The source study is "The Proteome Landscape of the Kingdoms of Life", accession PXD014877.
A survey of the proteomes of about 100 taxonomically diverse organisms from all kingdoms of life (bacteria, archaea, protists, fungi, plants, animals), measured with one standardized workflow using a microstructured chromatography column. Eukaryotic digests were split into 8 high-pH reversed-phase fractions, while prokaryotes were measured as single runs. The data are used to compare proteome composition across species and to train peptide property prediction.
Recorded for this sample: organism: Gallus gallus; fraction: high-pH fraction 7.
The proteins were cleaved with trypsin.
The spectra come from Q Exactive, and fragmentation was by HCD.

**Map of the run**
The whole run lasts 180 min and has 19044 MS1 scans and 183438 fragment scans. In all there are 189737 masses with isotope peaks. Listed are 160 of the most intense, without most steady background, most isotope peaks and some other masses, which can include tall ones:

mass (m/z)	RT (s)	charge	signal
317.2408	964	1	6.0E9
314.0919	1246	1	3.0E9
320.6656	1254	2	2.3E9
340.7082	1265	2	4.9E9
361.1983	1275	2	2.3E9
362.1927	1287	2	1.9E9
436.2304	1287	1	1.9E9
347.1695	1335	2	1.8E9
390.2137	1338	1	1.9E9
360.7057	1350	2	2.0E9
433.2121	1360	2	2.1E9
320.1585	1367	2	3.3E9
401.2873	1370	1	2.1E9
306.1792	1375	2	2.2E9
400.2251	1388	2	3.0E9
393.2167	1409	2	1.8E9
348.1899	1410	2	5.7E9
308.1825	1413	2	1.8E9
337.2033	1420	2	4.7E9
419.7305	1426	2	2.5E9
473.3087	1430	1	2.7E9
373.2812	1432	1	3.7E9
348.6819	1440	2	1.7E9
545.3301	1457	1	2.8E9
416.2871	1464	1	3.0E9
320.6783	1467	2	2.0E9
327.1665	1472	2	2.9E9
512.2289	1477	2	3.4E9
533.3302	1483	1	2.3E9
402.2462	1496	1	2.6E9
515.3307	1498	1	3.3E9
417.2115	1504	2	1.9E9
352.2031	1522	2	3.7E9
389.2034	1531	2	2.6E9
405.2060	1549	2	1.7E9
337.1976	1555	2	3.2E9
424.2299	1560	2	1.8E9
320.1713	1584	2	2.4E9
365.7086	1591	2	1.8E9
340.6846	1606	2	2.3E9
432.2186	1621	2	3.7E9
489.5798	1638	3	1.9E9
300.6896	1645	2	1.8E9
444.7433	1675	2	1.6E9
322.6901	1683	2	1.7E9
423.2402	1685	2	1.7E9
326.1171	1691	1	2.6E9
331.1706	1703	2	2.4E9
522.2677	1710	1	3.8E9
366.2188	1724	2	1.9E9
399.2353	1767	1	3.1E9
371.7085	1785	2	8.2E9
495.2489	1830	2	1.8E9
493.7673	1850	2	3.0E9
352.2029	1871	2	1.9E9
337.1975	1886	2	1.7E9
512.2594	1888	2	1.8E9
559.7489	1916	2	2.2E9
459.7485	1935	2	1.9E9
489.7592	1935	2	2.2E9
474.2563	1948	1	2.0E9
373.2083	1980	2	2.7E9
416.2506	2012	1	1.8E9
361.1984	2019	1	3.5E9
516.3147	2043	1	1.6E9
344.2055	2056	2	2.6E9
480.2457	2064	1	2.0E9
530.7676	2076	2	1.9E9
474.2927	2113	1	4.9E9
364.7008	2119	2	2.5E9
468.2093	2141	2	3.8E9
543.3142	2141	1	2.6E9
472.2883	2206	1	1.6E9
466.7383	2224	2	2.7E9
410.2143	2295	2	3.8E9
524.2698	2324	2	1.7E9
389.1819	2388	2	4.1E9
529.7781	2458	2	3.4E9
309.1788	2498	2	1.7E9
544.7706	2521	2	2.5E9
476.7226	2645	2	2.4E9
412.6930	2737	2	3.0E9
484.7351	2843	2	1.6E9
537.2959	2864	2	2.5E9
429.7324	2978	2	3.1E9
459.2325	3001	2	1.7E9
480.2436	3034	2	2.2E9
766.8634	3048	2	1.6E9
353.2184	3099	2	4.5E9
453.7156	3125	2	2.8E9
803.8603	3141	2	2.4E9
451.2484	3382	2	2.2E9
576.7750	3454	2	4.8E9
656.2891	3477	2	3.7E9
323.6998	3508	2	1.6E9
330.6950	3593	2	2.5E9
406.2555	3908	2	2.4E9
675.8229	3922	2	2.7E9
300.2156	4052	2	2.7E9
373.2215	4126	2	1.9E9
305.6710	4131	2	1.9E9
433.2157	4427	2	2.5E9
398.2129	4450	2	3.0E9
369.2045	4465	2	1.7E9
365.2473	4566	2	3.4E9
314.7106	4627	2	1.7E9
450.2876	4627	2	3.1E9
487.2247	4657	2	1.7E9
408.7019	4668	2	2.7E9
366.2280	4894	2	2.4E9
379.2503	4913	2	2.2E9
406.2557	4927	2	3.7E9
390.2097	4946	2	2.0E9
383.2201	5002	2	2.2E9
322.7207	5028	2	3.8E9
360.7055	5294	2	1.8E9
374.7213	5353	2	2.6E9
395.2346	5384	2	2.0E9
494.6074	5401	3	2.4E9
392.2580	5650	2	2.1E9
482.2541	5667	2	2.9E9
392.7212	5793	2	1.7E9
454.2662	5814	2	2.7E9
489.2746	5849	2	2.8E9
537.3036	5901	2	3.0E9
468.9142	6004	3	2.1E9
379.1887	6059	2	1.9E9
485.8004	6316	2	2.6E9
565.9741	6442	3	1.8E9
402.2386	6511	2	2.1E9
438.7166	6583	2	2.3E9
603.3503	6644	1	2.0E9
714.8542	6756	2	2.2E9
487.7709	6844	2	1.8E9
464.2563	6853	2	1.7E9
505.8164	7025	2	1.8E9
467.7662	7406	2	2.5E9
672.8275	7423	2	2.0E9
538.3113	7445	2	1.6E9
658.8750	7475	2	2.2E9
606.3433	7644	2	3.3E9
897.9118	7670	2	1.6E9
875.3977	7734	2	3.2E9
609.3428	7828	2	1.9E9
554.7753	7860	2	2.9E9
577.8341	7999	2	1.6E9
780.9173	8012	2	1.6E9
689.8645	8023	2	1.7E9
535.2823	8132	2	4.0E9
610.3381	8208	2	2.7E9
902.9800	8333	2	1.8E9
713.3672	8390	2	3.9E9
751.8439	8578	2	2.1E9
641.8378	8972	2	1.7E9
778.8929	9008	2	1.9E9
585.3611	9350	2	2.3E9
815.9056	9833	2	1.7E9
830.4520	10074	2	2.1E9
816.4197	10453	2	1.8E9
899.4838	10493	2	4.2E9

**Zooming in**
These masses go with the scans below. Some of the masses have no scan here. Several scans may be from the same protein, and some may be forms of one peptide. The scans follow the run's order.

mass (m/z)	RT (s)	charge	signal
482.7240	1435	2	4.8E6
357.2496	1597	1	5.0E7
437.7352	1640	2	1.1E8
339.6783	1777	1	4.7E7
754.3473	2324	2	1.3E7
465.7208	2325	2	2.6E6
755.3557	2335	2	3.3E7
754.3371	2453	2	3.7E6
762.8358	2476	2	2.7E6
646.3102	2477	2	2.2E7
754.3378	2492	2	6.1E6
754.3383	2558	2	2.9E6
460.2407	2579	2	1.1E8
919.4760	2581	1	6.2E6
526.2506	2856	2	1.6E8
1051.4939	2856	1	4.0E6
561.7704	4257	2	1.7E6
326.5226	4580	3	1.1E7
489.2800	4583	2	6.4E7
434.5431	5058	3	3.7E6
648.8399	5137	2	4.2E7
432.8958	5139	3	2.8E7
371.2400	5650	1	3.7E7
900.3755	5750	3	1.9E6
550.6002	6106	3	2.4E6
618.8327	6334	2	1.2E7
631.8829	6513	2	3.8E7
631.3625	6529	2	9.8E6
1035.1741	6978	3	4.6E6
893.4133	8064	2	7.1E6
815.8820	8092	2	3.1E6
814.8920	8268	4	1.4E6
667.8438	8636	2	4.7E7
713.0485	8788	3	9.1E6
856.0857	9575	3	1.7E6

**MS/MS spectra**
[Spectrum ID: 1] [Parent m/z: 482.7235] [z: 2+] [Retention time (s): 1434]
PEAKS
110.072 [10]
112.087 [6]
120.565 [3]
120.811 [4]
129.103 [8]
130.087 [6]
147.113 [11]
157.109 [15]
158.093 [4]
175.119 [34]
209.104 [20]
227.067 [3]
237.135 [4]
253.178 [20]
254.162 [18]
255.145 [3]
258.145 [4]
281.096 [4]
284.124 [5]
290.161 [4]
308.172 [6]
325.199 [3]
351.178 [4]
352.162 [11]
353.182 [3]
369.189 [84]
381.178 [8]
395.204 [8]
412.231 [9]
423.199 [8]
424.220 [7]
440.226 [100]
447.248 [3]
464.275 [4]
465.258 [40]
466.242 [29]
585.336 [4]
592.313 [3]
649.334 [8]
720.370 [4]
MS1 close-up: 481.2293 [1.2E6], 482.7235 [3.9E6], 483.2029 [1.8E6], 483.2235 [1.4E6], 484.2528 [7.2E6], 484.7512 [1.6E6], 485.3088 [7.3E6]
Putative peptide: EDAGGM(+15.99)IQK
Confidence: 0.90
From: GCN1 activator of EIF2AK4 (GCN1, A0A8V0ZCN4)
Explained peaks: y1 = 147.113 | y1-H2O = 129.103 | y6 = 649.334 | y1-NH3 = 130.087 | y6-CH4SO = 585.336 | y2-NH3 = 258.145 | y7 = 720.370 | b2-H2O = 227.067 | y5 = 592.313

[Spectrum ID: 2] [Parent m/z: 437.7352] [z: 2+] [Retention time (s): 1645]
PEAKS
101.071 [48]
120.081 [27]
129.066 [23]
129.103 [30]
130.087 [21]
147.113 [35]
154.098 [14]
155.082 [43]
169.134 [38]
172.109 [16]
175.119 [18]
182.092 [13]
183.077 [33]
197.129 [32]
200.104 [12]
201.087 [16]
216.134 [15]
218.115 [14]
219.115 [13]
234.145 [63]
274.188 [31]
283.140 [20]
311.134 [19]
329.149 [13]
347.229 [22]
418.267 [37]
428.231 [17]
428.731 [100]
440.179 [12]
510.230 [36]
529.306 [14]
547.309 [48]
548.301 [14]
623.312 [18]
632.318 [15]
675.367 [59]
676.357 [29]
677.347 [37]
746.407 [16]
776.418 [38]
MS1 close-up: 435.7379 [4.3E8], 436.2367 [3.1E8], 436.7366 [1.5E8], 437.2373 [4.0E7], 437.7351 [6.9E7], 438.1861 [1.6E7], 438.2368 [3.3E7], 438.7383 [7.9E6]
Putative peptide: QAGAEALSK
Confidence: 0.99
From: GCN1 activator of EIF2AK4 (GCN1, A0A8V0ZCN4)
Explained peaks: parent-H2O++ = 428.731 | y2 = 234.145 | y7 = 675.367 | a1 = 101.071 | y5 = 547.309 | y4 = 418.267 | b6-H2O = 510.230 | y1 = 147.113 | b2-NH3 = 183.077 | y1-H2O = 129.103 | int AG = 129.066 | y3 = 347.229 | y1-NH3 = 130.087 | b4-NH3 = 311.134 | b7-H2O = 623.312 | a2 = 172.109 | y8 = 746.407 | int AE = 201.087 | y2-H2O = 216.134 | b2-H2O = 182.092 | b5-NH3 = 440.179 | b2 = 200.104

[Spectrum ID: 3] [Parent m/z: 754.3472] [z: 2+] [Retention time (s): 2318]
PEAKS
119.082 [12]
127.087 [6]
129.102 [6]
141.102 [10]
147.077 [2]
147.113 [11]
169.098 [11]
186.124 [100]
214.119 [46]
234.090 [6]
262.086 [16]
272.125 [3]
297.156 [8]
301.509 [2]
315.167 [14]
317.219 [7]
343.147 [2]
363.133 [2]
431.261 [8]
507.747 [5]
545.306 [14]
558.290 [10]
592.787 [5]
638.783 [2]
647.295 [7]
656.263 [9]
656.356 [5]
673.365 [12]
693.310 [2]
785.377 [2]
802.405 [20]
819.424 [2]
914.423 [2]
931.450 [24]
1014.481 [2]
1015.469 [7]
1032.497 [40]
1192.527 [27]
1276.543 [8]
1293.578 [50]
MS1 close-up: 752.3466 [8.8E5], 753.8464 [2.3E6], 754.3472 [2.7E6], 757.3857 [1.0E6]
Putative peptide: NVTC(+57.02)TEEQNNGLK via the M+1 peak
Confidence: 0.99
From: RNA polymerase II subunit A C-terminal domain phosphatase (CTDP1, A0A8V0Y1D0)
Explained peaks: a2 = 186.124 | y11 = 1293.578 | b2 = 214.119 | y9 = 1032.497 | y10 = 1192.527 | y8 = 931.450 | y7 = 802.405 | int TC(+57.02) = 262.086 | b3 = 315.167 | y5 = 545.306 | y6 = 673.365 | y1 = 147.113 | y11-NH3 = 1276.543 | b3-H2O = 297.156 | y4 = 431.261 | y9-NH3 = 1015.469 | y11++ = 647.295 | y3 = 317.219 | int TC(+57.02)-CO = 234.090 | y1-H2O = 129.102 | y9-H2O++ = 507.747 | y9-H2O = 1014.481 | y7-NH3 = 785.377 | y11-NH3++ = 638.783 | int TC(+57.02)T = 363.133 | y8-NH3 = 914.423

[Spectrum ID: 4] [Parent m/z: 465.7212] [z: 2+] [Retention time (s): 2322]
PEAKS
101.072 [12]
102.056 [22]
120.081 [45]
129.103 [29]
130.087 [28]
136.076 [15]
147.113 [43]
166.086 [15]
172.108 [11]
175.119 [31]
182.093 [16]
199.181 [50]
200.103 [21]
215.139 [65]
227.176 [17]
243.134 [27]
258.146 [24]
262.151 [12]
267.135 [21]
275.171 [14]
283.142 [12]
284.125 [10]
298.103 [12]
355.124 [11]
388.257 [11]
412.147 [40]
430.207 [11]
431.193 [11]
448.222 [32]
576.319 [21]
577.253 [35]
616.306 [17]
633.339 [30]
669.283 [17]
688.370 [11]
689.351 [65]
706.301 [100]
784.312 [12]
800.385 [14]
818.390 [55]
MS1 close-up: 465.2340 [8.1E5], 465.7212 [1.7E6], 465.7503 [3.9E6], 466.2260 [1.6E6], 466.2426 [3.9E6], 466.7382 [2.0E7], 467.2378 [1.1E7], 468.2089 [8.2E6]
Putative peptide: ED(-18.01)AGGMIQK
Confidence: 0.65
Could also be: E(-18.01)DAGGMIQK, 0.20
From: GCN1 activator of EIF2AK4 (GCN1, A0A8V0ZCN4)
Explained peaks (top candidate): y1 = 147.113 | b5 = 412.147 | y6 = 633.339 | y1-H2O = 129.103 | y1-NH3 = 130.087 | y2-NH3 = 258.146 | a1 = 102.056 | y5 = 576.319 | y6-NH3 = 616.306 | y2 = 275.171 | b3 = 298.103 | imm. Q = 101.072 | b4 = 355.124 | y3 = 388.257

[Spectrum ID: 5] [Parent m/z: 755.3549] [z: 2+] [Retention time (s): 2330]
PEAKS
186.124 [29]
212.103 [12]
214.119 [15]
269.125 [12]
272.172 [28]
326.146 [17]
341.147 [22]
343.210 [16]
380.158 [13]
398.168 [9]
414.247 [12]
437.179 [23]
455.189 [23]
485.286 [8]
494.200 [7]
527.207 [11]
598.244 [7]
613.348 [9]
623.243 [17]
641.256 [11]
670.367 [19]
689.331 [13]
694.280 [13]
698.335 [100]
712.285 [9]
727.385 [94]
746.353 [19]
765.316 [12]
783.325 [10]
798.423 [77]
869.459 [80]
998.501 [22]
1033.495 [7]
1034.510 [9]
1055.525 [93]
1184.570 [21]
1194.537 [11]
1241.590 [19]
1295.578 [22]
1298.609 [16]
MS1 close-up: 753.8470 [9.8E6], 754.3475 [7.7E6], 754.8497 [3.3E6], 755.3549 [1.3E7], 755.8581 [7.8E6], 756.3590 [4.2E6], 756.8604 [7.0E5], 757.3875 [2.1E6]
Putative peptide: unknown

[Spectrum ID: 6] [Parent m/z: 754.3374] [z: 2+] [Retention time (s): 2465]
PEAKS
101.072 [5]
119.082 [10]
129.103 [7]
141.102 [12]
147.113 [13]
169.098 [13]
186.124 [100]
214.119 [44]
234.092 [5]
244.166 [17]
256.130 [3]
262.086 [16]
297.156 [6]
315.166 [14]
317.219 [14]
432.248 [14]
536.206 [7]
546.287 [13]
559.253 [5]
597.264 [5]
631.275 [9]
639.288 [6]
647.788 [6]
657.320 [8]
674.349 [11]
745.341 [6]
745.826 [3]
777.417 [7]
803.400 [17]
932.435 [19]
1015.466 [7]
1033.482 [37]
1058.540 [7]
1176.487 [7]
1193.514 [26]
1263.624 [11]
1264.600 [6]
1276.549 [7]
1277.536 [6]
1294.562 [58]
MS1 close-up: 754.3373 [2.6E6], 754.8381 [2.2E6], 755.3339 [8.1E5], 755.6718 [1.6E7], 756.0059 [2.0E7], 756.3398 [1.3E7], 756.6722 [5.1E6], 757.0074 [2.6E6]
Putative peptide: NVTC(+57.02)TEEQNN(+0.98)GLK
Confidence: 0.99
From: RNA polymerase II subunit A C-terminal domain phosphatase (CTDP1, A0A8V0Y1D0)
Explained peaks: a2 = 186.124 | y11 = 1294.562 | b2 = 214.119 | y9 = 1033.482 | y10 = 1193.514 | y8 = 932.435 | y7 = 803.400 | int TC(+57.02) = 262.086 | y3 = 317.219 | y4 = 432.248 | b3 = 315.166 | y1 = 147.113 | y5 = 546.287 | y6 = 674.349 | y6-NH3 = 657.320 | y10-NH3 = 1176.487 | y11-H2O = 1276.549 | y1-H2O = 129.103 | y9-H2O = 1015.466 | parent-H2O++ = 745.341 | y11++ = 647.788 | b3-H2O = 297.156 | y11-NH3 = 1277.536 | int TC(+57.02)-CO = 234.092 | imm. Q = 101.072 | y10++ = 597.264 | parent-NH3++ = 745.826

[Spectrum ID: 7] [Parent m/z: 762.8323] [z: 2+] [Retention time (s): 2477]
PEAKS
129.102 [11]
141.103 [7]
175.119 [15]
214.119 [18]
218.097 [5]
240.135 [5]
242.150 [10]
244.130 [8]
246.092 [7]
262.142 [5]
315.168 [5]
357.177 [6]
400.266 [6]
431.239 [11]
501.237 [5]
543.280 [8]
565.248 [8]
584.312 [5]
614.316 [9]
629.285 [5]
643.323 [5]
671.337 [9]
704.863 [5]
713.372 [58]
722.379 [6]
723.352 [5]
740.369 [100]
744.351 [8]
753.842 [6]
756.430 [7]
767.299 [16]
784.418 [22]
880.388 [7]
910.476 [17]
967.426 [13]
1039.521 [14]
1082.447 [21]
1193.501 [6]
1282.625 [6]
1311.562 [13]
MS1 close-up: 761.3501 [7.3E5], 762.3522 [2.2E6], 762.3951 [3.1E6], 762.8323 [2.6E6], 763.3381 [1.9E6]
Putative peptide: VNTQDSLSDSTDDK
Confidence: 0.90
From: RNA polymerase II subunit A C-terminal domain phosphatase (CTDP1, A0A8V0Y1D0)
Explained peaks: b7-H2O = 740.369 | y10 = 1082.447 | b2 = 214.119 | y7 = 767.299 | y12 = 1311.562 | y9 = 967.426 | y1-H2O = 129.102 | y5 = 565.248 | y2-H2O = 244.130 | y8 = 880.388 | parent-H2O++ = 753.842 | y11-NH3 = 1193.501 | y2 = 262.142 | b3 = 315.168

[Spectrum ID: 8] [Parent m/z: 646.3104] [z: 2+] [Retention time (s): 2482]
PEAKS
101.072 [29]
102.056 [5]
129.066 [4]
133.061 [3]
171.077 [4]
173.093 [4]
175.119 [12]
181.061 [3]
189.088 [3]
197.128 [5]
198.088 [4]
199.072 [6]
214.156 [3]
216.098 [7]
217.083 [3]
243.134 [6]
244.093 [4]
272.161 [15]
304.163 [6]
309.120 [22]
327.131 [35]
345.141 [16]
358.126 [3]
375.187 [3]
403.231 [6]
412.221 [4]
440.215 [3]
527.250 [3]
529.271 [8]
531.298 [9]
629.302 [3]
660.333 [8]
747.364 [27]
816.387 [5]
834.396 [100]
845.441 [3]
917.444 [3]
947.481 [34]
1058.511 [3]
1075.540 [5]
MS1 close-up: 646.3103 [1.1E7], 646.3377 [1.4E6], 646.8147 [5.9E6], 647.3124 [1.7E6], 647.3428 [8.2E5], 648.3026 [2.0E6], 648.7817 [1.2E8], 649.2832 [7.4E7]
Putative peptide: ESQISSEQVER
Confidence: 0.99
From: RNA polymerase II subunit A C-terminal domain phosphatase (CTDP1, A0A8V0Y1D0)
Explained peaks: y7 = 834.396 | b3-H2O = 327.131 | y8 = 947.481 | imm. Q = 101.072 | y6 = 747.364 | b3 = 345.141 | y1 = 175.119 | y5 = 660.333 | y9-H2O++ = 529.271 | int SQ = 216.098 | y2 = 304.163 | b2-H2O = 199.072 | y3 = 403.231 | y7-H2O = 816.387 | y9 = 1075.540 | a1 = 102.056 | int SQ-H2O = 198.088 | b4-H2O = 440.215 | a2 = 189.088 | b2 = 217.083 | y9-NH3 = 1058.511 | b5-H2O = 527.250

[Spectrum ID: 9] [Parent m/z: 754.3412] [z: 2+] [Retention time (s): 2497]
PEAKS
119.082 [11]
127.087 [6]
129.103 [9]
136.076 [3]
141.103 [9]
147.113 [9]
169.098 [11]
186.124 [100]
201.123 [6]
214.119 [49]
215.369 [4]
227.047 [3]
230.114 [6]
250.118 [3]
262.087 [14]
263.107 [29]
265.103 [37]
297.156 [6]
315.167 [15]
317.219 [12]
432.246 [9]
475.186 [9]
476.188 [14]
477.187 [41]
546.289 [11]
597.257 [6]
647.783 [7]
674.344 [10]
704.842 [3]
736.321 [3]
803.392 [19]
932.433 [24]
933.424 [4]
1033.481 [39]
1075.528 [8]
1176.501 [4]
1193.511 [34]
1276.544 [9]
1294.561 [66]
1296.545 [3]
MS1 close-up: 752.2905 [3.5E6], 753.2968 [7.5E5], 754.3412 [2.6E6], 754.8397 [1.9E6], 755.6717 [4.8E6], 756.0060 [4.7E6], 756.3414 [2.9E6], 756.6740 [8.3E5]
Same precursor as scan 6. The peaks in common include scan 6's y6, y7, y8, y9, y10, y10++, y11 and y11++.
Putative peptide: NVTC(+57.02)TEEQNN(+0.98)GLK
Confidence: 0.98
From: RNA polymerase II subunit A C-terminal domain phosphatase (CTDP1, A0A8V0Y1D0)
Explained peaks: a2 = 186.124 | y11 = 1294.561 | b2 = 214.119 | y9 = 1033.481 | y10 = 1193.511 | y8 = 932.433 | y7 = 803.392 | b3 = 315.167 | int TC(+57.02) = 262.087 | y3 = 317.219 | y5 = 546.289 | y6 = 674.344 | y4 = 432.246 | y11-H2O = 1276.544 | y1 = 147.113 | y1-H2O = 129.103 | y11++ = 647.783 | int VT = 201.123 | y10++ = 597.257 | b3-H2O = 297.156

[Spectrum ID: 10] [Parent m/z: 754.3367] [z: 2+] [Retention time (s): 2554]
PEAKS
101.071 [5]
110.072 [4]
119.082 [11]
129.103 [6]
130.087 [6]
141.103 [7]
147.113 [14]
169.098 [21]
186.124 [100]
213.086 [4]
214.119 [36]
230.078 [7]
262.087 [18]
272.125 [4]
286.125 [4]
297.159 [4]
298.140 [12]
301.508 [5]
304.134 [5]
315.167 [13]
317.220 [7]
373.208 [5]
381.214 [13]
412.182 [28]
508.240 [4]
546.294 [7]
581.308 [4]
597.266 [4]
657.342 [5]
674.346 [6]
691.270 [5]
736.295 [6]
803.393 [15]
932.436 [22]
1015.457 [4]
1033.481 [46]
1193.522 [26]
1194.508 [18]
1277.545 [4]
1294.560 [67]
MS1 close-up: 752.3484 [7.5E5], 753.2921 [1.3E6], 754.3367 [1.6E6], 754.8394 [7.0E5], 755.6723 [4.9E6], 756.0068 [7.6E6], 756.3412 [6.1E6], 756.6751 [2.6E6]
The same precursor as scan 6. Shared peaks include scan 6's y5, y6, y7, y8, y9, y10, y10++ and y11.
Putative peptide: NVTC(+57.02)TEEQNN(+0.98)GLK
Confidence: 0.90
Could also be: NVTC(+57.02)TEEQN(+0.98)NGLK, 0.10
From: RNA polymerase II subunit A C-terminal domain phosphatase (CTDP1, A0A8V0Y1D0)
Explained peaks (top candidate): a2 = 186.124 | y11 = 1294.560 | y9 = 1033.481 | b2 = 214.119 | y10 = 1193.522 | y8 = 932.436 | int TC(+57.02) = 262.087 | y7 = 803.393 | y1 = 147.113 | b3 = 315.167 | b3-NH3 = 298.140 | y5 = 546.294 | y3 = 317.220 | int NN(+0.98) = 230.078 | y1-NH3 = 130.087 | y6 = 674.346 | y1-H2O = 129.103 | imm. Q = 101.071 | y9-H2O++ = 508.240 | y11-NH3 = 1277.545 | y10++ = 597.266 | b3-H2O = 297.159

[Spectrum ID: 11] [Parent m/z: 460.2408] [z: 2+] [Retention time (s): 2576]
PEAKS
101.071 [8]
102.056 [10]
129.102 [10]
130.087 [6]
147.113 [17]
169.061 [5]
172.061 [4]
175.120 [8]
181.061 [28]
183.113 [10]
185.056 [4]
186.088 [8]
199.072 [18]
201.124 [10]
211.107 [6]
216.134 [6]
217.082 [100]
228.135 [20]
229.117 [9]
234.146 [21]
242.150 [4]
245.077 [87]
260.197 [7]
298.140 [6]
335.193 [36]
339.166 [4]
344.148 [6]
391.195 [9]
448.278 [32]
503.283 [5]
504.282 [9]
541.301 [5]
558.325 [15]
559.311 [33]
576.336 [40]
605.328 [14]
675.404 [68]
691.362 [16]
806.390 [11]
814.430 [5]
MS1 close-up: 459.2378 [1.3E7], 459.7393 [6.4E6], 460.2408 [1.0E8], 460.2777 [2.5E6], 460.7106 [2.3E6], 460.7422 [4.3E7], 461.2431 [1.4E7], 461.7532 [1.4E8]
Putative peptide: DEVQLTSK
Confidence: 0.95
From: GCN1 activator of EIF2AK4 (GCN1, A0A8V0ZCN4)
Explained peaks: a2 = 217.082 | b2 = 245.077 | y6 = 675.404 | y5 = 576.336 | y3 = 335.193 | y5-NH3 = 559.311 | y4 = 448.278 | y2 = 234.146 | int VQ = 228.135 | y1 = 147.113 | y5-H2O = 558.325 | y1-H2O = 129.102 | int EV-CO = 201.124 | imm. E = 102.056 | int EV = 229.117 | imm. Q = 101.071 | y1-NH3 = 130.087 | int EV-H2O = 211.107 | y2-H2O = 216.134 | b3 = 344.148 | int QL = 242.150

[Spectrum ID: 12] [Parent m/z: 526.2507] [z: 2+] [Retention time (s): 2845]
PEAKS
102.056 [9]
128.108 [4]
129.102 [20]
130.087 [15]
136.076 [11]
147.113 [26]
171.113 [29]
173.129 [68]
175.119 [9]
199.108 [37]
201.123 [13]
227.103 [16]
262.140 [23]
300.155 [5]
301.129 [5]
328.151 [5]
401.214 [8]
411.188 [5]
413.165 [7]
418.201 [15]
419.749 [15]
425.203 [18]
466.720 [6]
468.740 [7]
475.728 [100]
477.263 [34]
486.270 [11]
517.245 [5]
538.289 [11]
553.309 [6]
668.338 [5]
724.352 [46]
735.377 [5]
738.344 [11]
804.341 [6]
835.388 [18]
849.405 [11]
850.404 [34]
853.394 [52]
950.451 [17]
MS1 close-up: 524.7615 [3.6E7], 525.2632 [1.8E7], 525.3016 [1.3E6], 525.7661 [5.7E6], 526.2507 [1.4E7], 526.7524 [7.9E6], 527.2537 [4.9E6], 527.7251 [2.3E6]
Putative peptide: TPEGELYDK
Confidence: 0.99
From: GCN1 activator of EIF2AK4 (GCN1, A0A8V0ZCN4)
Explained peaks: y8++ = 475.728 | y7 = 853.394 | y6 = 724.352 | b2 = 199.108 | a2 = 171.113 | y1 = 147.113 | y2 = 262.140 | y1-H2O = 129.102 | y3 = 425.203 | y7-H2O = 835.388 | y8 = 950.451 | int PE = 227.103 | y1-NH3 = 130.087 | imm. Y = 136.076 | y4 = 538.289 | imm. E = 102.056 | int PEGE = 413.165 | y8-H2O++ = 466.720 | a3 = 300.155 | b3 = 328.151 | parent-H2O++ = 517.245

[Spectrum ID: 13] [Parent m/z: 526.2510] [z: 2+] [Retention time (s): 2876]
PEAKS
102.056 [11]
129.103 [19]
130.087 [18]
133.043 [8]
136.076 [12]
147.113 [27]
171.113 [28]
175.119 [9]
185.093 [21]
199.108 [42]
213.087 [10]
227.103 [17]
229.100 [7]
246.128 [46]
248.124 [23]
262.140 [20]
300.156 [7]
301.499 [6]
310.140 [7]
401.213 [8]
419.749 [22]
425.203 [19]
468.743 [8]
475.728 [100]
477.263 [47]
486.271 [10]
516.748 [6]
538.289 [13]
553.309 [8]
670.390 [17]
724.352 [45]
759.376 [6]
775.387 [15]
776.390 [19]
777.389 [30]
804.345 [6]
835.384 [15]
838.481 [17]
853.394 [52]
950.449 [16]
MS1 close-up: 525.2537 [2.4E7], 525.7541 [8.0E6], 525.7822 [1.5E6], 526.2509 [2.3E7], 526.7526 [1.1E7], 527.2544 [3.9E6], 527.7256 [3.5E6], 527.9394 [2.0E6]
Same precursor as scan 12. The peaks in common include scan 12's y1, y2, y3, y4, y6, y7, y8 and y8++.
Putative peptide: TPEGELYDK
Confidence: 0.99
From: GCN1 activator of EIF2AK4 (GCN1, A0A8V0ZCN4)
Explained peaks: y8++ = 475.728 | y7 = 853.394 | y6 = 724.352 | b2 = 199.108 | a2 = 171.113 | y1 = 147.113 | y2 = 262.140 | y3 = 425.203 | y1-H2O = 129.103 | y1-NH3 = 130.087 | int PE = 227.103 | y8 = 950.449 | y7-H2O = 835.384 | y4 = 538.289 | imm. Y = 136.076 | imm. E = 102.056 | b3-H2O = 310.140 | a3 = 300.156

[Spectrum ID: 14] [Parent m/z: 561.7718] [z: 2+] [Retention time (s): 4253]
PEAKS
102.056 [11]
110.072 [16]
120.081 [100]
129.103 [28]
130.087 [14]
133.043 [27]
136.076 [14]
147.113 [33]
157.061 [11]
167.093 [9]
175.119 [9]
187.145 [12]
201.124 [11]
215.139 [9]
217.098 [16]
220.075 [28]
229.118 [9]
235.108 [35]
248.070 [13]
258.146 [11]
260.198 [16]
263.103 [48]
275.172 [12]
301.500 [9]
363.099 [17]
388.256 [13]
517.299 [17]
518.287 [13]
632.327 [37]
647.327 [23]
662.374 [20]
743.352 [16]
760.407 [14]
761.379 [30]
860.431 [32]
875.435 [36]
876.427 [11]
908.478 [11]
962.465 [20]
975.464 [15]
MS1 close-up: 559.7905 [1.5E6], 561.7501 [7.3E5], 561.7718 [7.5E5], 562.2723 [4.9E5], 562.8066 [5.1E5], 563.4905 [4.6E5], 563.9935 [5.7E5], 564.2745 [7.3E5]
Putative peptide: FDVEDEIQK
Confidence: 0.99
From: GCN1 activator of EIF2AK4 (GCN1, A0A8V0ZCN4)
Explained peaks: imm. F = 120.081 | b2 = 263.103 | y5 = 632.327 | a2 = 235.108 | y1 = 147.113 | y7 = 860.431 | y1-H2O = 129.103 | y4 = 517.299 | y6-H2O = 743.352 | y8 = 975.464 | y1-NH3 = 130.087 | y3 = 388.256 | y2 = 275.172 | y2-NH3 = 258.146 | int VE-CO = 201.124 | imm. E = 102.056 | int VE = 229.118
Further peaks fit a co-eluting peptide: C(+57.02)SDLEEELK/2 at m/z 561.75, with b2 = 248.070 | y2 = 260.198 | b3 = 363.099 | y5 = 647.327 | y6 = 760.407 | y7 = 875.435 | y8 = 962.465

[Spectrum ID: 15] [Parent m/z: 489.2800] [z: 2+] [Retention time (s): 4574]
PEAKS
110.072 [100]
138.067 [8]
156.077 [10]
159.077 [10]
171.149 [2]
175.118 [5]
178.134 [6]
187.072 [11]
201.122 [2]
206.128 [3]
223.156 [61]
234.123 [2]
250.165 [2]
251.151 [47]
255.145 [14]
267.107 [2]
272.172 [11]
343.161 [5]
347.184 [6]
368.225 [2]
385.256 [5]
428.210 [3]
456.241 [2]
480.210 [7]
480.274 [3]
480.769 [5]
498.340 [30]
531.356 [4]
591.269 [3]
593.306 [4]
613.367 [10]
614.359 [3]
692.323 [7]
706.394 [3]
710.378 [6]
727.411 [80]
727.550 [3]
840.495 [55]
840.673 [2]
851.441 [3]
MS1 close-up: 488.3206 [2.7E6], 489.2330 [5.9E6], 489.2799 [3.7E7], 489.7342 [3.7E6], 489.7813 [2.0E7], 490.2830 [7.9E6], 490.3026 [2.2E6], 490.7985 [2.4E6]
Putative peptide: HLNDILPR
Confidence: 0.99
From: GCN1 activator of EIF2AK4 (GCN1, A0A8V0ZCN4)
Explained peaks: imm. H = 110.072 | y6 = 727.411 | a2 = 223.156 | y7 = 840.495 | b2 = 251.151 | y4 = 498.340 | y2-NH3 = 255.145 | y2 = 272.172 | y5 = 613.367 | b3-H2O = 347.184 | y6-NH3 = 710.378 | y1 = 175.118 | parent-NH3++ = 480.769 | y3 = 385.256 | int LND = 343.161 | b5 = 593.306 | b6 = 706.394 | parent-H2O++ = 480.274 | y3-NH3 = 368.225

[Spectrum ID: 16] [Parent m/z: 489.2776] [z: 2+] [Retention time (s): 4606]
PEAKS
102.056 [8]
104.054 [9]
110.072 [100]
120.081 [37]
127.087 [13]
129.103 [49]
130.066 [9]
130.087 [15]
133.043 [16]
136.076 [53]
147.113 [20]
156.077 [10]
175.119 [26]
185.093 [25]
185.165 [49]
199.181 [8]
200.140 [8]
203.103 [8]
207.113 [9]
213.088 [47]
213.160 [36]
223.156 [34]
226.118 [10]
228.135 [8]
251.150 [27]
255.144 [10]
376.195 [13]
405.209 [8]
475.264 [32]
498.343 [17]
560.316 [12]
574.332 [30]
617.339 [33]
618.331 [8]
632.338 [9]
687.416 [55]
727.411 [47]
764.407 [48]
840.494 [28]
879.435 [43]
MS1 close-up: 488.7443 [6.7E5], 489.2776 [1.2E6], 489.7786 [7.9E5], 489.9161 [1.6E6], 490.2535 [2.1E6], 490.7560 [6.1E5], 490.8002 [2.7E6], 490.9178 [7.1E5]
Same precursor as scan 15. Recurring here: that scan's b2, y1, y4, y6 and y7.
Putative peptide: HLNDILPR
Confidence: 0.99
From: GCN1 activator of EIF2AK4 (GCN1, A0A8V0ZCN4)
Explained peaks: imm. H = 110.072 | y6 = 727.411 | a2 = 223.156 | y7 = 840.494 | b2 = 251.150 | y1 = 175.119 | y4 = 498.343 | y2-NH3 = 255.144

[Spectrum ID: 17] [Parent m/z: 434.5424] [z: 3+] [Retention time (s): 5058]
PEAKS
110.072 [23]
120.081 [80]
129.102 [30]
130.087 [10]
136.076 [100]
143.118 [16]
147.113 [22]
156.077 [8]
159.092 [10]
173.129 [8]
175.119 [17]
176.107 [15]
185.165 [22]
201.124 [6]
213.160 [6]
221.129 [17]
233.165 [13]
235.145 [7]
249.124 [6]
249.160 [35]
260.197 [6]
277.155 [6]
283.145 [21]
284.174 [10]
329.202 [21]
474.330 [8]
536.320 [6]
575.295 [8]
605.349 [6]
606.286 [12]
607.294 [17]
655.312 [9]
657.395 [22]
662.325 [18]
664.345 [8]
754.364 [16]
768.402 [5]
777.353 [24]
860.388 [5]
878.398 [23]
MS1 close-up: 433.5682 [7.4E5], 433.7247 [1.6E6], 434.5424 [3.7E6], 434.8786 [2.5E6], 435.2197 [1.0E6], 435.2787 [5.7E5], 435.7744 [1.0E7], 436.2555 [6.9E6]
Putative peptide: LYFTDSGSFHK
Confidence: 0.99
From: Ubiquitin specific peptidase 53 (USP53, E1BSS2)
Explained peaks: imm. Y = 136.076 | imm. F = 120.081 | a2 = 249.160 | y1-H2O = 129.102 | y7 = 777.353 | y8 = 878.398 | imm. H = 110.072 | y1 = 147.113 | y6 = 662.325 | int FT-CO = 221.129 | y2 = 284.174 | y1-NH3 = 130.087 | y5 = 575.295 | int FT = 249.124 | b2 = 277.155 | y8-H2O = 860.388

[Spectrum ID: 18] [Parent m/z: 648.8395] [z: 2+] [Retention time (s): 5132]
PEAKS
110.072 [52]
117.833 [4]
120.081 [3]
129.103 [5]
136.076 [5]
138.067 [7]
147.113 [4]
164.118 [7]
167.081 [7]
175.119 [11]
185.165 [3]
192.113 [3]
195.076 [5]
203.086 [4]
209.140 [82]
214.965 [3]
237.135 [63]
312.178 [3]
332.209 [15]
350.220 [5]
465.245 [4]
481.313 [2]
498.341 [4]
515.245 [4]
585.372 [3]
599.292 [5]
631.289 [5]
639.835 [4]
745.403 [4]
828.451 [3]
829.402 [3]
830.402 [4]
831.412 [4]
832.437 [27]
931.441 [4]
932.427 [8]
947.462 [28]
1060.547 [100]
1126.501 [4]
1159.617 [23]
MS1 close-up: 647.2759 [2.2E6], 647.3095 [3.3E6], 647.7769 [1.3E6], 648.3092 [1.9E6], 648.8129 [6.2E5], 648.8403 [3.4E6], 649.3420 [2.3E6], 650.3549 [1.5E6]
Putative peptide: HVLDSC(+57.02)SPLLR
Confidence: 0.99
From: GCN1 activator of EIF2AK4 (GCN1, A0A8V0ZCN4)
Explained peaks: y9 = 1060.547 | a2 = 209.140 | b2 = 237.135 | imm. H = 110.072 | y8 = 947.462 | y7 = 832.437 | y10 = 1159.617 | b3-H2O = 332.209 | y1 = 175.119 | b3 = 350.220 | b4 = 465.245 | y6 = 745.403 | y4 = 498.341 | parent-H2O++ = 639.835 | y5 = 585.372 | y4-NH3 = 481.313

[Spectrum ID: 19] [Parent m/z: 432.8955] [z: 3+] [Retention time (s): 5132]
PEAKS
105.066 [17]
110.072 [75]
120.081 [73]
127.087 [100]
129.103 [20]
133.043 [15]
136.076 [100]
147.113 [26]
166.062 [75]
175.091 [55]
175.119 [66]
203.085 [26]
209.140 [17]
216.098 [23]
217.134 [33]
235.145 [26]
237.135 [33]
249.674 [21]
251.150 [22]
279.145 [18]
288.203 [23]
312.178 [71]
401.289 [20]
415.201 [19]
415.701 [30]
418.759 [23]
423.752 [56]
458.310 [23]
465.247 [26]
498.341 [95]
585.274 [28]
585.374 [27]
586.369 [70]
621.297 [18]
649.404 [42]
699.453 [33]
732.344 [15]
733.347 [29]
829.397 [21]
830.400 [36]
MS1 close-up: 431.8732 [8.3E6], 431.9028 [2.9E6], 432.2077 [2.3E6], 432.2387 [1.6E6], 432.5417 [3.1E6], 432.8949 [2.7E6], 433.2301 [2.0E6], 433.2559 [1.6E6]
Same neutral mass as scan 18, at another charge and at about the same time. The peaks in common include that scan's b2, b4, y1, y4 and y5.
Putative peptide: HVLDSC(+57.02)SPLLR
Confidence: 0.99
From: GCN1 activator of EIF2AK4 (GCN1, A0A8V0ZCN4)
Explained peaks: y4 = 498.341 | imm. H = 110.072 | y1 = 175.119 | b2 = 237.135 | y5 = 585.374 | b4 = 465.247 | y2 = 288.203 | y4++ = 249.674 | y3 = 401.289 | a2 = 209.140 | imm. C(cam) = 133.043

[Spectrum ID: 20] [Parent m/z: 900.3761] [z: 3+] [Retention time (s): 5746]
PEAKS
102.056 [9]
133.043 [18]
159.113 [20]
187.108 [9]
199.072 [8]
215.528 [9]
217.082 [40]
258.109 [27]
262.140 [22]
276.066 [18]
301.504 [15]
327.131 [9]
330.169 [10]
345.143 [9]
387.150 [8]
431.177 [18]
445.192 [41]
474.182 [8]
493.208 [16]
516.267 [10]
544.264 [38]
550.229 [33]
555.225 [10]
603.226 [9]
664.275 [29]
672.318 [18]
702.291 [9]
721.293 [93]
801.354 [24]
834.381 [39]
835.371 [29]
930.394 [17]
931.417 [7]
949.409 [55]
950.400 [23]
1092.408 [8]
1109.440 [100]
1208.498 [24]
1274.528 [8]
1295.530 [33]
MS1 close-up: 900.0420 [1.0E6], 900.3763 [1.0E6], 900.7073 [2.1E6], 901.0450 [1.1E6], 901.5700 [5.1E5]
Putative peptide: TDIDVQEESEQESVC(+57.02)DLGNGC(+57.02)ADK via the M+1 peak
Confidence: 0.99
From: RNA polymerase II subunit A C-terminal domain phosphatase (CTDP1, A0A8V0Y1D0)
Explained peaks: y10 = 1109.440 | y7 = 721.293 | y9 = 949.409 | b4 = 445.192 | b2 = 217.082 | y8 = 834.381 | b5 = 544.264 | y5 = 550.229 | y12 = 1295.530 | y6 = 664.275 | int QE = 258.109 | y11 = 1208.498 | b7 = 801.354 | y2 = 262.140 | int SV-CO = 159.113 | b6 = 672.318 | imm. C(cam) = 133.043 | int C(+57.02)D = 276.066 | b8 = 930.394 | y4 = 493.208 | y10++ = 555.225 | b3 = 330.169 | a5 = 516.267 | int SEQ = 345.143 | imm. E = 102.056 | int SV = 187.108 | int SEQ-H2O = 327.131 | int QEES = 474.182 | b2-H2O = 199.072 | y10-NH3 = 1092.408 | int QEE = 387.150 | b11 = 1274.528

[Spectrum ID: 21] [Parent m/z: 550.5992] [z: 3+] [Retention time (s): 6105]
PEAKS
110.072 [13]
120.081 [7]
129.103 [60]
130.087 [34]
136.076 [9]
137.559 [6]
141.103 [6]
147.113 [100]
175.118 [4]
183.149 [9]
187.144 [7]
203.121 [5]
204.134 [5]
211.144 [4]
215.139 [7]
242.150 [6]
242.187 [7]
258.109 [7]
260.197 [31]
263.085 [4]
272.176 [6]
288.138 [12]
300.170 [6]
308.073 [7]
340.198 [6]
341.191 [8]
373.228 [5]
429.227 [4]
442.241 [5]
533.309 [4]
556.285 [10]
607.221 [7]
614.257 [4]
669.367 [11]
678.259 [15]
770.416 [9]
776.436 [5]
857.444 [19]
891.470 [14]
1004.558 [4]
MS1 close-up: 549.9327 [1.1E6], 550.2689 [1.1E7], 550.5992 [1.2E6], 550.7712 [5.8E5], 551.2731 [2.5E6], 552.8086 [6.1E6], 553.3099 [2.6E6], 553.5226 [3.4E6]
Putative peptide: C(+57.02)M(+15.99)LDAALSTLNTHGK via the M+2 peak
Confidence: 0.99
From: GCN1 activator of EIF2AK4 (GCN1, A0A8V0ZCN4)
Explained peaks: y1 = 147.113 | y1-H2O = 129.103 | y1-NH3 = 130.087 | y8 = 857.444 | b6 = 678.259 | imm. H = 110.072 | y6 = 669.367 | y5 = 556.285 | y7 = 770.416 | y3 = 341.191 | b2 = 308.073 | b5 = 607.221 | int TL = 215.139 | int TL-CO = 187.144 | int DAA = 258.109 | y4 = 442.241 | y2 = 204.134 | y8++ = 429.227 | b6-CH4SO = 614.257

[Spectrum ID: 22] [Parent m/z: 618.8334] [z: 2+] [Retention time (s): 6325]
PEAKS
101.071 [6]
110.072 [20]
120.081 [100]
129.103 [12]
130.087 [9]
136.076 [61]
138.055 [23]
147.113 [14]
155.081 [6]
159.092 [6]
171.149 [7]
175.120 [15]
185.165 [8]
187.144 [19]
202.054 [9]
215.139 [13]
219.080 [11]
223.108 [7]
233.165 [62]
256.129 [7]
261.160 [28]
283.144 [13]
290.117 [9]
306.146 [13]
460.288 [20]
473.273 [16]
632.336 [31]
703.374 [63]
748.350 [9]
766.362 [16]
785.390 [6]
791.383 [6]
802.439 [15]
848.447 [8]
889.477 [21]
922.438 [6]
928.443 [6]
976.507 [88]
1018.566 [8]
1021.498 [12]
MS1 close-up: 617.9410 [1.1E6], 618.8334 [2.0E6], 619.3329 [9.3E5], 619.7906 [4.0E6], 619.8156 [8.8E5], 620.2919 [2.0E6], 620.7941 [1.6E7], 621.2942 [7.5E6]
Putative peptide: FLSSVAGDALTR
Confidence: 0.99
From: GCN1 activator of EIF2AK4 (GCN1, A0A8V0ZCN4)
Explained peaks: imm. F = 120.081 | y10 = 976.507 | y7 = 703.374 | a2 = 233.165 | y6 = 632.336 | b2 = 261.160 | y9 = 889.477 | y4 = 460.288 | int LT-CO = 187.144 | y8 = 802.439 | y1 = 175.120 | int LT = 215.139

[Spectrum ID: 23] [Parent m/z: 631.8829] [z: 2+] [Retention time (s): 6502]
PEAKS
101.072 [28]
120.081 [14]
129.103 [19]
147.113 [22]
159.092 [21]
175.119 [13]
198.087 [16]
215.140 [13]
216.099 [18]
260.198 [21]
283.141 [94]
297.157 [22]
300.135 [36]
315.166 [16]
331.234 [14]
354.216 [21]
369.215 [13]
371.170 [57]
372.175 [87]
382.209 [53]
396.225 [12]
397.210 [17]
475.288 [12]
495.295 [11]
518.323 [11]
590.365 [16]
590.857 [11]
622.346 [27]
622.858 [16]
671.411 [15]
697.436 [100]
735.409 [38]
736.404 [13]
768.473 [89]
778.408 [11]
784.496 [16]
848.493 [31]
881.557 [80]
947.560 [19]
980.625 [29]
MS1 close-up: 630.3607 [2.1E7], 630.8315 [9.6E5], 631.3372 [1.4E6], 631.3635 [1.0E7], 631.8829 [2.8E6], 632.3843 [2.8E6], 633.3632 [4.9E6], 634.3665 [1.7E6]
Putative peptide: PGQVIAPGGVLVR
Confidence: 0.90
From: RNA polymerase II subunit A C-terminal domain phosphatase (CTDP1, A0A8V0Y1D0)
Explained peaks: y7 = 697.436 | b3 = 283.141 | y8 = 768.473 | y9 = 881.557 | b4 = 382.209 | y10 = 980.625 | imm. Q = 101.072 | a4 = 354.216 | y1 = 175.119 | b5 = 495.295

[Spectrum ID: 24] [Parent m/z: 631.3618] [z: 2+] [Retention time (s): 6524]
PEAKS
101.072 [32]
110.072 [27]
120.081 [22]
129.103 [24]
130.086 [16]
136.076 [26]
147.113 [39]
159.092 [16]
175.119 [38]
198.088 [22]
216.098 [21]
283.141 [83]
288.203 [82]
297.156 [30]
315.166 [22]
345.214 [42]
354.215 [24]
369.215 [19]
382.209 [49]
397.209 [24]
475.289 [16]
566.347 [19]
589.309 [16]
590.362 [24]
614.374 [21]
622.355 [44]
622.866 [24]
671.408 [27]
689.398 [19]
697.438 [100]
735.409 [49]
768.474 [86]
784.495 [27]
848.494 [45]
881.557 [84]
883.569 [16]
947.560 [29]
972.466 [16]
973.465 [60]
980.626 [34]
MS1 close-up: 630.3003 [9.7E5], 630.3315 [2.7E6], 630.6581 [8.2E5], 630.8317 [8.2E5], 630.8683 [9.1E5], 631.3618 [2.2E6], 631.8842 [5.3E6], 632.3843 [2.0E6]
Putative peptide: QSVVILM(+15.99)GSLAK
Confidence: 0.99
From: GCN1 activator of EIF2AK4 (GCN1, A0A8V0ZCN4)
Explained peaks: y7 = 735.409 | y8 = 848.494 | parent-H2O++ = 622.355 | y1 = 147.113 | a1 = 101.072 | b3-H2O = 297.156 | y9 = 947.560 | y7-CH4SO = 671.408 | y8-CH4SO = 784.495 | y1-H2O = 129.103 | b4-NH3 = 397.209 | b2-H2O = 198.088 | b3 = 315.166 | b2 = 216.098 | y5 = 475.289 | y1-NH3 = 130.086

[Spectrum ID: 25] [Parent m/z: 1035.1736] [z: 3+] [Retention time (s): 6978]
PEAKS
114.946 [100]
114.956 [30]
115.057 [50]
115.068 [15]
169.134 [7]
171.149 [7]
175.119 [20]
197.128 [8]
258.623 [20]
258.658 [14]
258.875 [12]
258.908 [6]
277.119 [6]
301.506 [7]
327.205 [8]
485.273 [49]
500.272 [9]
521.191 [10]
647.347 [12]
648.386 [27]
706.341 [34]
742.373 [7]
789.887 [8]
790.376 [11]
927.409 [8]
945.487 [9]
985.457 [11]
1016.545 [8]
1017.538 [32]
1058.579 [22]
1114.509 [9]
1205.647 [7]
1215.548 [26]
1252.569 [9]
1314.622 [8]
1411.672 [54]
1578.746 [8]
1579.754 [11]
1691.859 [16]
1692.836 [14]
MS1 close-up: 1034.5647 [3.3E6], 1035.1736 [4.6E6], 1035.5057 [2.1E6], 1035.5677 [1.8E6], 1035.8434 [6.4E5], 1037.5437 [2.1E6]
Putative peptide: VVQPHQQQIFEEDLPVTENEEQPGPSK via the M+1 peak
Confidence: 0.90
From: RNA polymerase II subunit A C-terminal domain phosphatase (CTDP1, A0A8V0Y1D0)
Explained peaks: y13 = 1411.672 | y5 = 485.273 | y13++ = 706.341 | y11 = 1215.548 | b9 = 1058.579 | b14 = 1691.859 | y9 = 985.457 | b13 M+1 = 1579.754 | int FEED = 521.191 | b8 = 945.487 | y10 = 1114.509 | b3 = 327.205 | b13 = 1578.746 | b13++ = 789.887 | y12 = 1314.622 | b10 = 1205.647 | y7 = 742.373 | a2 = 171.149

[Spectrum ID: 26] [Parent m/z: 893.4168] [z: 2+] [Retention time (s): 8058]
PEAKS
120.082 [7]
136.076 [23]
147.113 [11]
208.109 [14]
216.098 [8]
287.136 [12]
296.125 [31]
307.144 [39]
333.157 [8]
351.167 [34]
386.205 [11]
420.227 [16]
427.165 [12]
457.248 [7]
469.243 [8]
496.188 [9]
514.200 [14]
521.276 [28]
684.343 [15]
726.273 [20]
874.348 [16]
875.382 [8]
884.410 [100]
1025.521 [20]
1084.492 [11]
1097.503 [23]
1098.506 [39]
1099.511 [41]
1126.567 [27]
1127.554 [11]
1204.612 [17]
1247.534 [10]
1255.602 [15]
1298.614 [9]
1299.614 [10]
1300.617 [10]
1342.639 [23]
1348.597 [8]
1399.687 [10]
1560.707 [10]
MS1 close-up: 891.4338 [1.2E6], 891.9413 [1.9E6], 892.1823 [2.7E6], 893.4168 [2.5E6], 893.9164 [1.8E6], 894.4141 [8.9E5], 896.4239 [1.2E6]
Putative peptide: QPSMSETMPLYTLC(+57.02)K
Confidence: 0.99
From: RNA polymerase II subunit A C-terminal domain phosphatase (CTDP1, A0A8V0Y1D0)
Explained peaks: parent-H2O++ = 884.410 | y2 = 307.144 | b3-NH3 = 296.125 | y4 = 521.276 | y9 = 1126.567 | y11 = 1342.639 | imm. Y = 136.076 | y8 = 1025.521 | b8-H2O = 874.348 | y3 = 420.227 | y10 = 1255.602 | y5 = 684.343 | b5-NH3 = 514.200 | b2-H2O = 208.109 | b4-NH3 = 427.165 | y1 = 147.113 | b10-H2O = 1084.492 | y13 = 1560.707 | b11-H2O = 1247.534 | b12-H2O = 1348.597

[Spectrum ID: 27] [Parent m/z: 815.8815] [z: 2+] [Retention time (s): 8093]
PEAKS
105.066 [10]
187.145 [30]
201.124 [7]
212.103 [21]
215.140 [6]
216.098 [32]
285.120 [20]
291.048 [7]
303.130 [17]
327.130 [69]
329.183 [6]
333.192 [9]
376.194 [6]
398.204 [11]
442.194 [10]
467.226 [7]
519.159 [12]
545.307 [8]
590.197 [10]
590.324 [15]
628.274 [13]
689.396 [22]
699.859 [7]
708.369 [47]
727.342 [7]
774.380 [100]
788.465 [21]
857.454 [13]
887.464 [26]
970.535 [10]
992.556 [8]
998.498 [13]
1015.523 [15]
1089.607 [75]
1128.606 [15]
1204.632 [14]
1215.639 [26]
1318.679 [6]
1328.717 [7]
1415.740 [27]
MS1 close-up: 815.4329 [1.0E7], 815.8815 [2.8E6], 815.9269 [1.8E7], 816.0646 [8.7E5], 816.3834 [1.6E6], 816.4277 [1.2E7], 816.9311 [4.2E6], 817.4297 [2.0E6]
Putative peptide: C(+39.99)M(+15.99)LDAALSTLNTHGK
Confidence: 0.40
From: GCN1 activator of EIF2AK4 (GCN1, A0A8V0ZCN4), if the peptide is right
Explained peaks: y8 = 857.454 | b4 = 519.159 | b5 = 590.197 | y9 = 970.535 | b2 = 291.048

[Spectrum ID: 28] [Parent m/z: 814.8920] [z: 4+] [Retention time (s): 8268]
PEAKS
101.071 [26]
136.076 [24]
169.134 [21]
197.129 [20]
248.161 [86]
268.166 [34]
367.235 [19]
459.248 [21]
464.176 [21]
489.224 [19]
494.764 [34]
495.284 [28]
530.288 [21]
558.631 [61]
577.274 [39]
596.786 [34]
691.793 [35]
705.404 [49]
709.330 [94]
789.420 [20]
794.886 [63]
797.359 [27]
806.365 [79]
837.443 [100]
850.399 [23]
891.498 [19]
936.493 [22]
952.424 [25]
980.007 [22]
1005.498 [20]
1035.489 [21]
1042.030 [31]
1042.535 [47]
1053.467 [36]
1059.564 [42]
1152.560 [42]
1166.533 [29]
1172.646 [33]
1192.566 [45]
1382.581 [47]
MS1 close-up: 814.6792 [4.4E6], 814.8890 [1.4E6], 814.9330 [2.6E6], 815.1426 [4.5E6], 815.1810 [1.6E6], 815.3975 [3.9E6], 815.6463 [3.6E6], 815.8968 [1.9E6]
Putative peptide: SSQTSGQSMYIQSPTPPITLPVHGEHSSFR
Confidence: 0.60
From: RNA polymerase II subunit A C-terminal domain phosphatase (CTDP1, A0A8V0Y1D0), if the peptide is right
Explained peaks: y15++ = 837.443 | y15+++ = 558.631 | y10 = 1152.560 | imm. Q = 101.071 | imm. Y = 136.076 | y18++ = 980.007 | y17++ = 936.493

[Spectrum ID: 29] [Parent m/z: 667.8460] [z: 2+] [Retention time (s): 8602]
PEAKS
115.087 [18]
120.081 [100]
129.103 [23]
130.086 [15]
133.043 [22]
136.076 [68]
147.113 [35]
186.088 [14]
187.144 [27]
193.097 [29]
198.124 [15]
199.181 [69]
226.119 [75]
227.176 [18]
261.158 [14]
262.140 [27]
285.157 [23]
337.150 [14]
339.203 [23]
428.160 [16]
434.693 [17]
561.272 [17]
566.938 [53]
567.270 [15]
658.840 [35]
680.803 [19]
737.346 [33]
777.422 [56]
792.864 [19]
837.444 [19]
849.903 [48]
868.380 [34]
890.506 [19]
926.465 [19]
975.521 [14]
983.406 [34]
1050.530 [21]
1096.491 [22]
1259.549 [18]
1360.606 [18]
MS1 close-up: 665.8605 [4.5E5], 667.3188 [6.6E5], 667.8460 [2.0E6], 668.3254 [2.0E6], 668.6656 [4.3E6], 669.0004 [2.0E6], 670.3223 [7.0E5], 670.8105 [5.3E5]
Putative peptide: QGVC(+57.02)IGLSEIMK
Confidence: 0.90
From: GCN1 activator of EIF2AK4 (GCN1, A0A8V0ZCN4)
Explained peaks: y7 = 777.422 | y1 = 147.113 | parent-H2O++ = 658.840 | y1-H2O = 129.103 | b3 = 285.157 | imm. C(cam) = 133.043 | y9 = 1050.530 | y8 = 890.506 | b4-NH3 = 428.160 | y1-NH3 = 130.086 | b2 = 186.088

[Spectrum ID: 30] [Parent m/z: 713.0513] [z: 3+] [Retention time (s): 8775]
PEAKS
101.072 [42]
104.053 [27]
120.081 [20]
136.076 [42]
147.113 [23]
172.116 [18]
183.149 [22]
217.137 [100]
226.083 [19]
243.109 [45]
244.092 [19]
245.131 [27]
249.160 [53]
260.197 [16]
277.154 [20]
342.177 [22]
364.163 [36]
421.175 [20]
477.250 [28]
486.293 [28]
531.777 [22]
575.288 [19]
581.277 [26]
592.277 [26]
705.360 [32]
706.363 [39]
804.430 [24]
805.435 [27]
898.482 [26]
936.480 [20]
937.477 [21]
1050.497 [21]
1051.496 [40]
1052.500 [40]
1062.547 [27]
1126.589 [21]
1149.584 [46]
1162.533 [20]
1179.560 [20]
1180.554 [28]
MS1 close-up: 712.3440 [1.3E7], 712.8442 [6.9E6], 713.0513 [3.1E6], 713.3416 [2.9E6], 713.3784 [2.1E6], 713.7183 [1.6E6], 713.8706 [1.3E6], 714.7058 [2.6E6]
Putative peptide: QNVPLSTATVSMVHSVPELK
Confidence: 0.90
From: RNA polymerase II subunit A C-terminal domain phosphatase (CTDP1, A0A8V0Y1D0)
Explained peaks: b2 = 243.109 | a1 = 101.072 | y4 = 486.293 | imm. M = 104.053 | y17++ = 898.482 | y1 = 147.113 | b3 = 342.177 | y10 = 1126.589 | b2-NH3 = 226.083 | y2 = 260.197
Further peaks fit a co-eluting peptide: MLQDMVLDIGC(+57.02)K/2 at m/z 711.84, with b2 = 245.131 | y3 = 364.163 | y4 = 477.250 | y5 = 592.277 | y6 = 705.360 | y7 = 804.430 | y9 = 1050.497

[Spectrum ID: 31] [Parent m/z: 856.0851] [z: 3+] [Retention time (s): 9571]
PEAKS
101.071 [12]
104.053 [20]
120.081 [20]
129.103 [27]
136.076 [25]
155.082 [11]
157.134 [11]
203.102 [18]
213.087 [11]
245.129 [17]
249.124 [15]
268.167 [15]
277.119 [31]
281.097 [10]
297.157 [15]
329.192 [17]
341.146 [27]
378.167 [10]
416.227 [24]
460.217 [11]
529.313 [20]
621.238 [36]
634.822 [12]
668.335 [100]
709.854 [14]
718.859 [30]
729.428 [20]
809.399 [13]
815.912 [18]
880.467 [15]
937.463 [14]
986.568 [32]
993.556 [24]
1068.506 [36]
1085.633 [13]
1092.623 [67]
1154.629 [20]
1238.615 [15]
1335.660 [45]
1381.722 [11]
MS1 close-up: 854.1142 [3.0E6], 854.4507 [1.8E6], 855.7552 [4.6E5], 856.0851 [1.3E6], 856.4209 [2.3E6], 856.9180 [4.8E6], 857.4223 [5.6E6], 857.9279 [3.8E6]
Putative peptide: LTAYSPDN(+0.98)QSSMNAVGSLSLLSPGR
Confidence: 0.40
Could also be: LTAYSPDNQSSMN(+0.98)AVGSLSLLSPGR, 0.35; LTAYSPDNQ(+0.98)SSMNAVGSLSLLSPGR, 0.10
From: GCN1 activator of EIF2AK4 (GCN1, A0A8V0ZCN4)
Explained peaks (top candidate): y10 = 986.568 | imm. Y = 136.076 | y4 = 416.227 | y7 = 729.428 | y5 = 529.313 | imm. M = 104.053 | y3 = 329.192 | b3-H2O = 268.167 | y11 = 1085.633 | imm. Q = 101.071

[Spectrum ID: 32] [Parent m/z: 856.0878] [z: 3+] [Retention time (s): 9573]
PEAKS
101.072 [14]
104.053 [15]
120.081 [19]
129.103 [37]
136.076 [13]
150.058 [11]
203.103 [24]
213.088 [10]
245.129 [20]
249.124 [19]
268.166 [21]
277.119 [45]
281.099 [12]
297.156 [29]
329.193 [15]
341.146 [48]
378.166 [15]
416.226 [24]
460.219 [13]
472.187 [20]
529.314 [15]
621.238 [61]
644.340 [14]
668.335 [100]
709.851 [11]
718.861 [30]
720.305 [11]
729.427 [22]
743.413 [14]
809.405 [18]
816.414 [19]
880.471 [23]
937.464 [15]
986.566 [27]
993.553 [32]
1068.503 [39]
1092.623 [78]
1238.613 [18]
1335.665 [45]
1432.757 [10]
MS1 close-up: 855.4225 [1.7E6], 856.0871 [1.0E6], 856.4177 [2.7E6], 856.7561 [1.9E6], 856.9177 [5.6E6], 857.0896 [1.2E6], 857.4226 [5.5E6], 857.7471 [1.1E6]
Putative peptide: LTAYSPDNQSSMN(+0.98)AVGSLSLLSPGR
Confidence: 0.30
Could also be: LTAYSPDN(+0.98)QSSMNAVGSLSLLSPGR, 0.20; LTAYSPDNQ(+0.98)SSMNAVGSLSLLSPGR, 0.05
From: GCN1 activator of EIF2AK4 (GCN1, A0A8V0ZCN4), if the peptide is right
Explained peaks (top candidate): y10 = 986.566 | y4 = 416.226 | y7 = 729.427 | b3-H2O = 268.166 | imm. M = 104.053 | y5 = 529.314 | y3 = 329.193 | imm. Q = 101.072 | imm. Y = 136.076

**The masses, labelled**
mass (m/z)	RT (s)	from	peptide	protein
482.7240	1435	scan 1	EDAGGM(+15.99)IQK	GCN1
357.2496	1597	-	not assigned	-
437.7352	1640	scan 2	QAGAEALSK	GCN1
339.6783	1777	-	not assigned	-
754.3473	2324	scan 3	NVTC(+57.02)TEEQNNGLK via the M+1 peak	CTDP1
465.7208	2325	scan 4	ED(-18.01)AGGMIQK (site uncertain)	GCN1
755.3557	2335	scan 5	not assigned	-
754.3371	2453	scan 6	NVTC(+57.02)TEEQNN(+0.98)GLK	CTDP1
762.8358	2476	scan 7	VNTQDSLSDSTDDK	CTDP1
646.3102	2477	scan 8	ESQISSEQVER	CTDP1
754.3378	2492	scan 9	NVTC(+57.02)TEEQNN(+0.98)GLK	CTDP1
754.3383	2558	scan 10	NVTC(+57.02)TEEQNN(+0.98)GLK (site uncertain)	CTDP1
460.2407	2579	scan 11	DEVQLTSK	GCN1
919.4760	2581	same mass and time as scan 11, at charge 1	DEVQLTSK	GCN1
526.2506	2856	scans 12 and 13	TPEGELYDK	GCN1
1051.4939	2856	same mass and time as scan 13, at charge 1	TPEGELYDK	GCN1
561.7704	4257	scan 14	FDVEDEIQK	GCN1
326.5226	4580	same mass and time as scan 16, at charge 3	HLNDILPR	GCN1
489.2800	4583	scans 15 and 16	HLNDILPR	GCN1
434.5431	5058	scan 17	LYFTDSGSFHK	USP53
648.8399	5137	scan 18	HVLDSC(+57.02)SPLLR	GCN1
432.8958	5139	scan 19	HVLDSC(+57.02)SPLLR	GCN1
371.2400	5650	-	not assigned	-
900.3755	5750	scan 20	TDIDVQEESEQESVC(+57.02)DLGNGC(+57.02)ADK via the M+1 peak	CTDP1
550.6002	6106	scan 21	C(+57.02)M(+15.99)LDAALSTLNTHGK via the M+2 peak	GCN1
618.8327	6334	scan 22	FLSSVAGDALTR	GCN1
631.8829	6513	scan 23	PGQVIAPGGVLVR	CTDP1
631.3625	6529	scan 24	QSVVILM(+15.99)GSLAK	GCN1
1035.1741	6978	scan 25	VVQPHQQQIFEEDLPVTENEEQPGPSK via the M+1 peak	CTDP1
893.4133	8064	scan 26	QPSMSETMPLYTLC(+57.02)K	CTDP1
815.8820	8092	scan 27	C(+39.99)M(+15.99)LDAALSTLNTHGK (only a guess)	GCN1, if the peptide is right
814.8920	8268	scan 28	SSQTSGQSMYIQSPTPPITLPVHGEHSSFR (uncertain)	CTDP1, if the peptide is right
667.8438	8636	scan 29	QGVC(+57.02)IGLSEIMK	GCN1
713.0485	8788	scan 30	QNVPLSTATVSMVHSVPELK	CTDP1
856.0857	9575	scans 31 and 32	LTAYSPDN(+0.98)QSSMNAVGSLSLLSPGR (uncertain)	GCN1

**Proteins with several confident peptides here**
- Scans 1, 2, 4, 11, 12, 13, 14, 15, 16, 18, 19, 21, 22, 24, 29 and 31: 12 peptides of GCN1 activator of EIF2AK4 (GCN1, A0A8V0ZCN4). These scans cover residues 241-251, 705-737, 768-776, 822-829, 1135-1143, 1177-1185, 1275-1289, 1317-1328, 1372-1380, 1981-1992 and 2096-2107 of its 2670 residues. Scans 27 and 32 may belong here too.
- Scans 3, 6, 7, 8, 9, 10, 20, 23, 25, 26 and 30: 8 peptides of RNA polymerase II subunit A C-terminal domain phosphatase (CTDP1, A0A8V0Y1D0). These scans cover residues 99-111, 142-161, 369-381, 411-424, 438-448, 543-566, 831-857 and 861-875 of its 994 residues. Scan 28 may belong here too.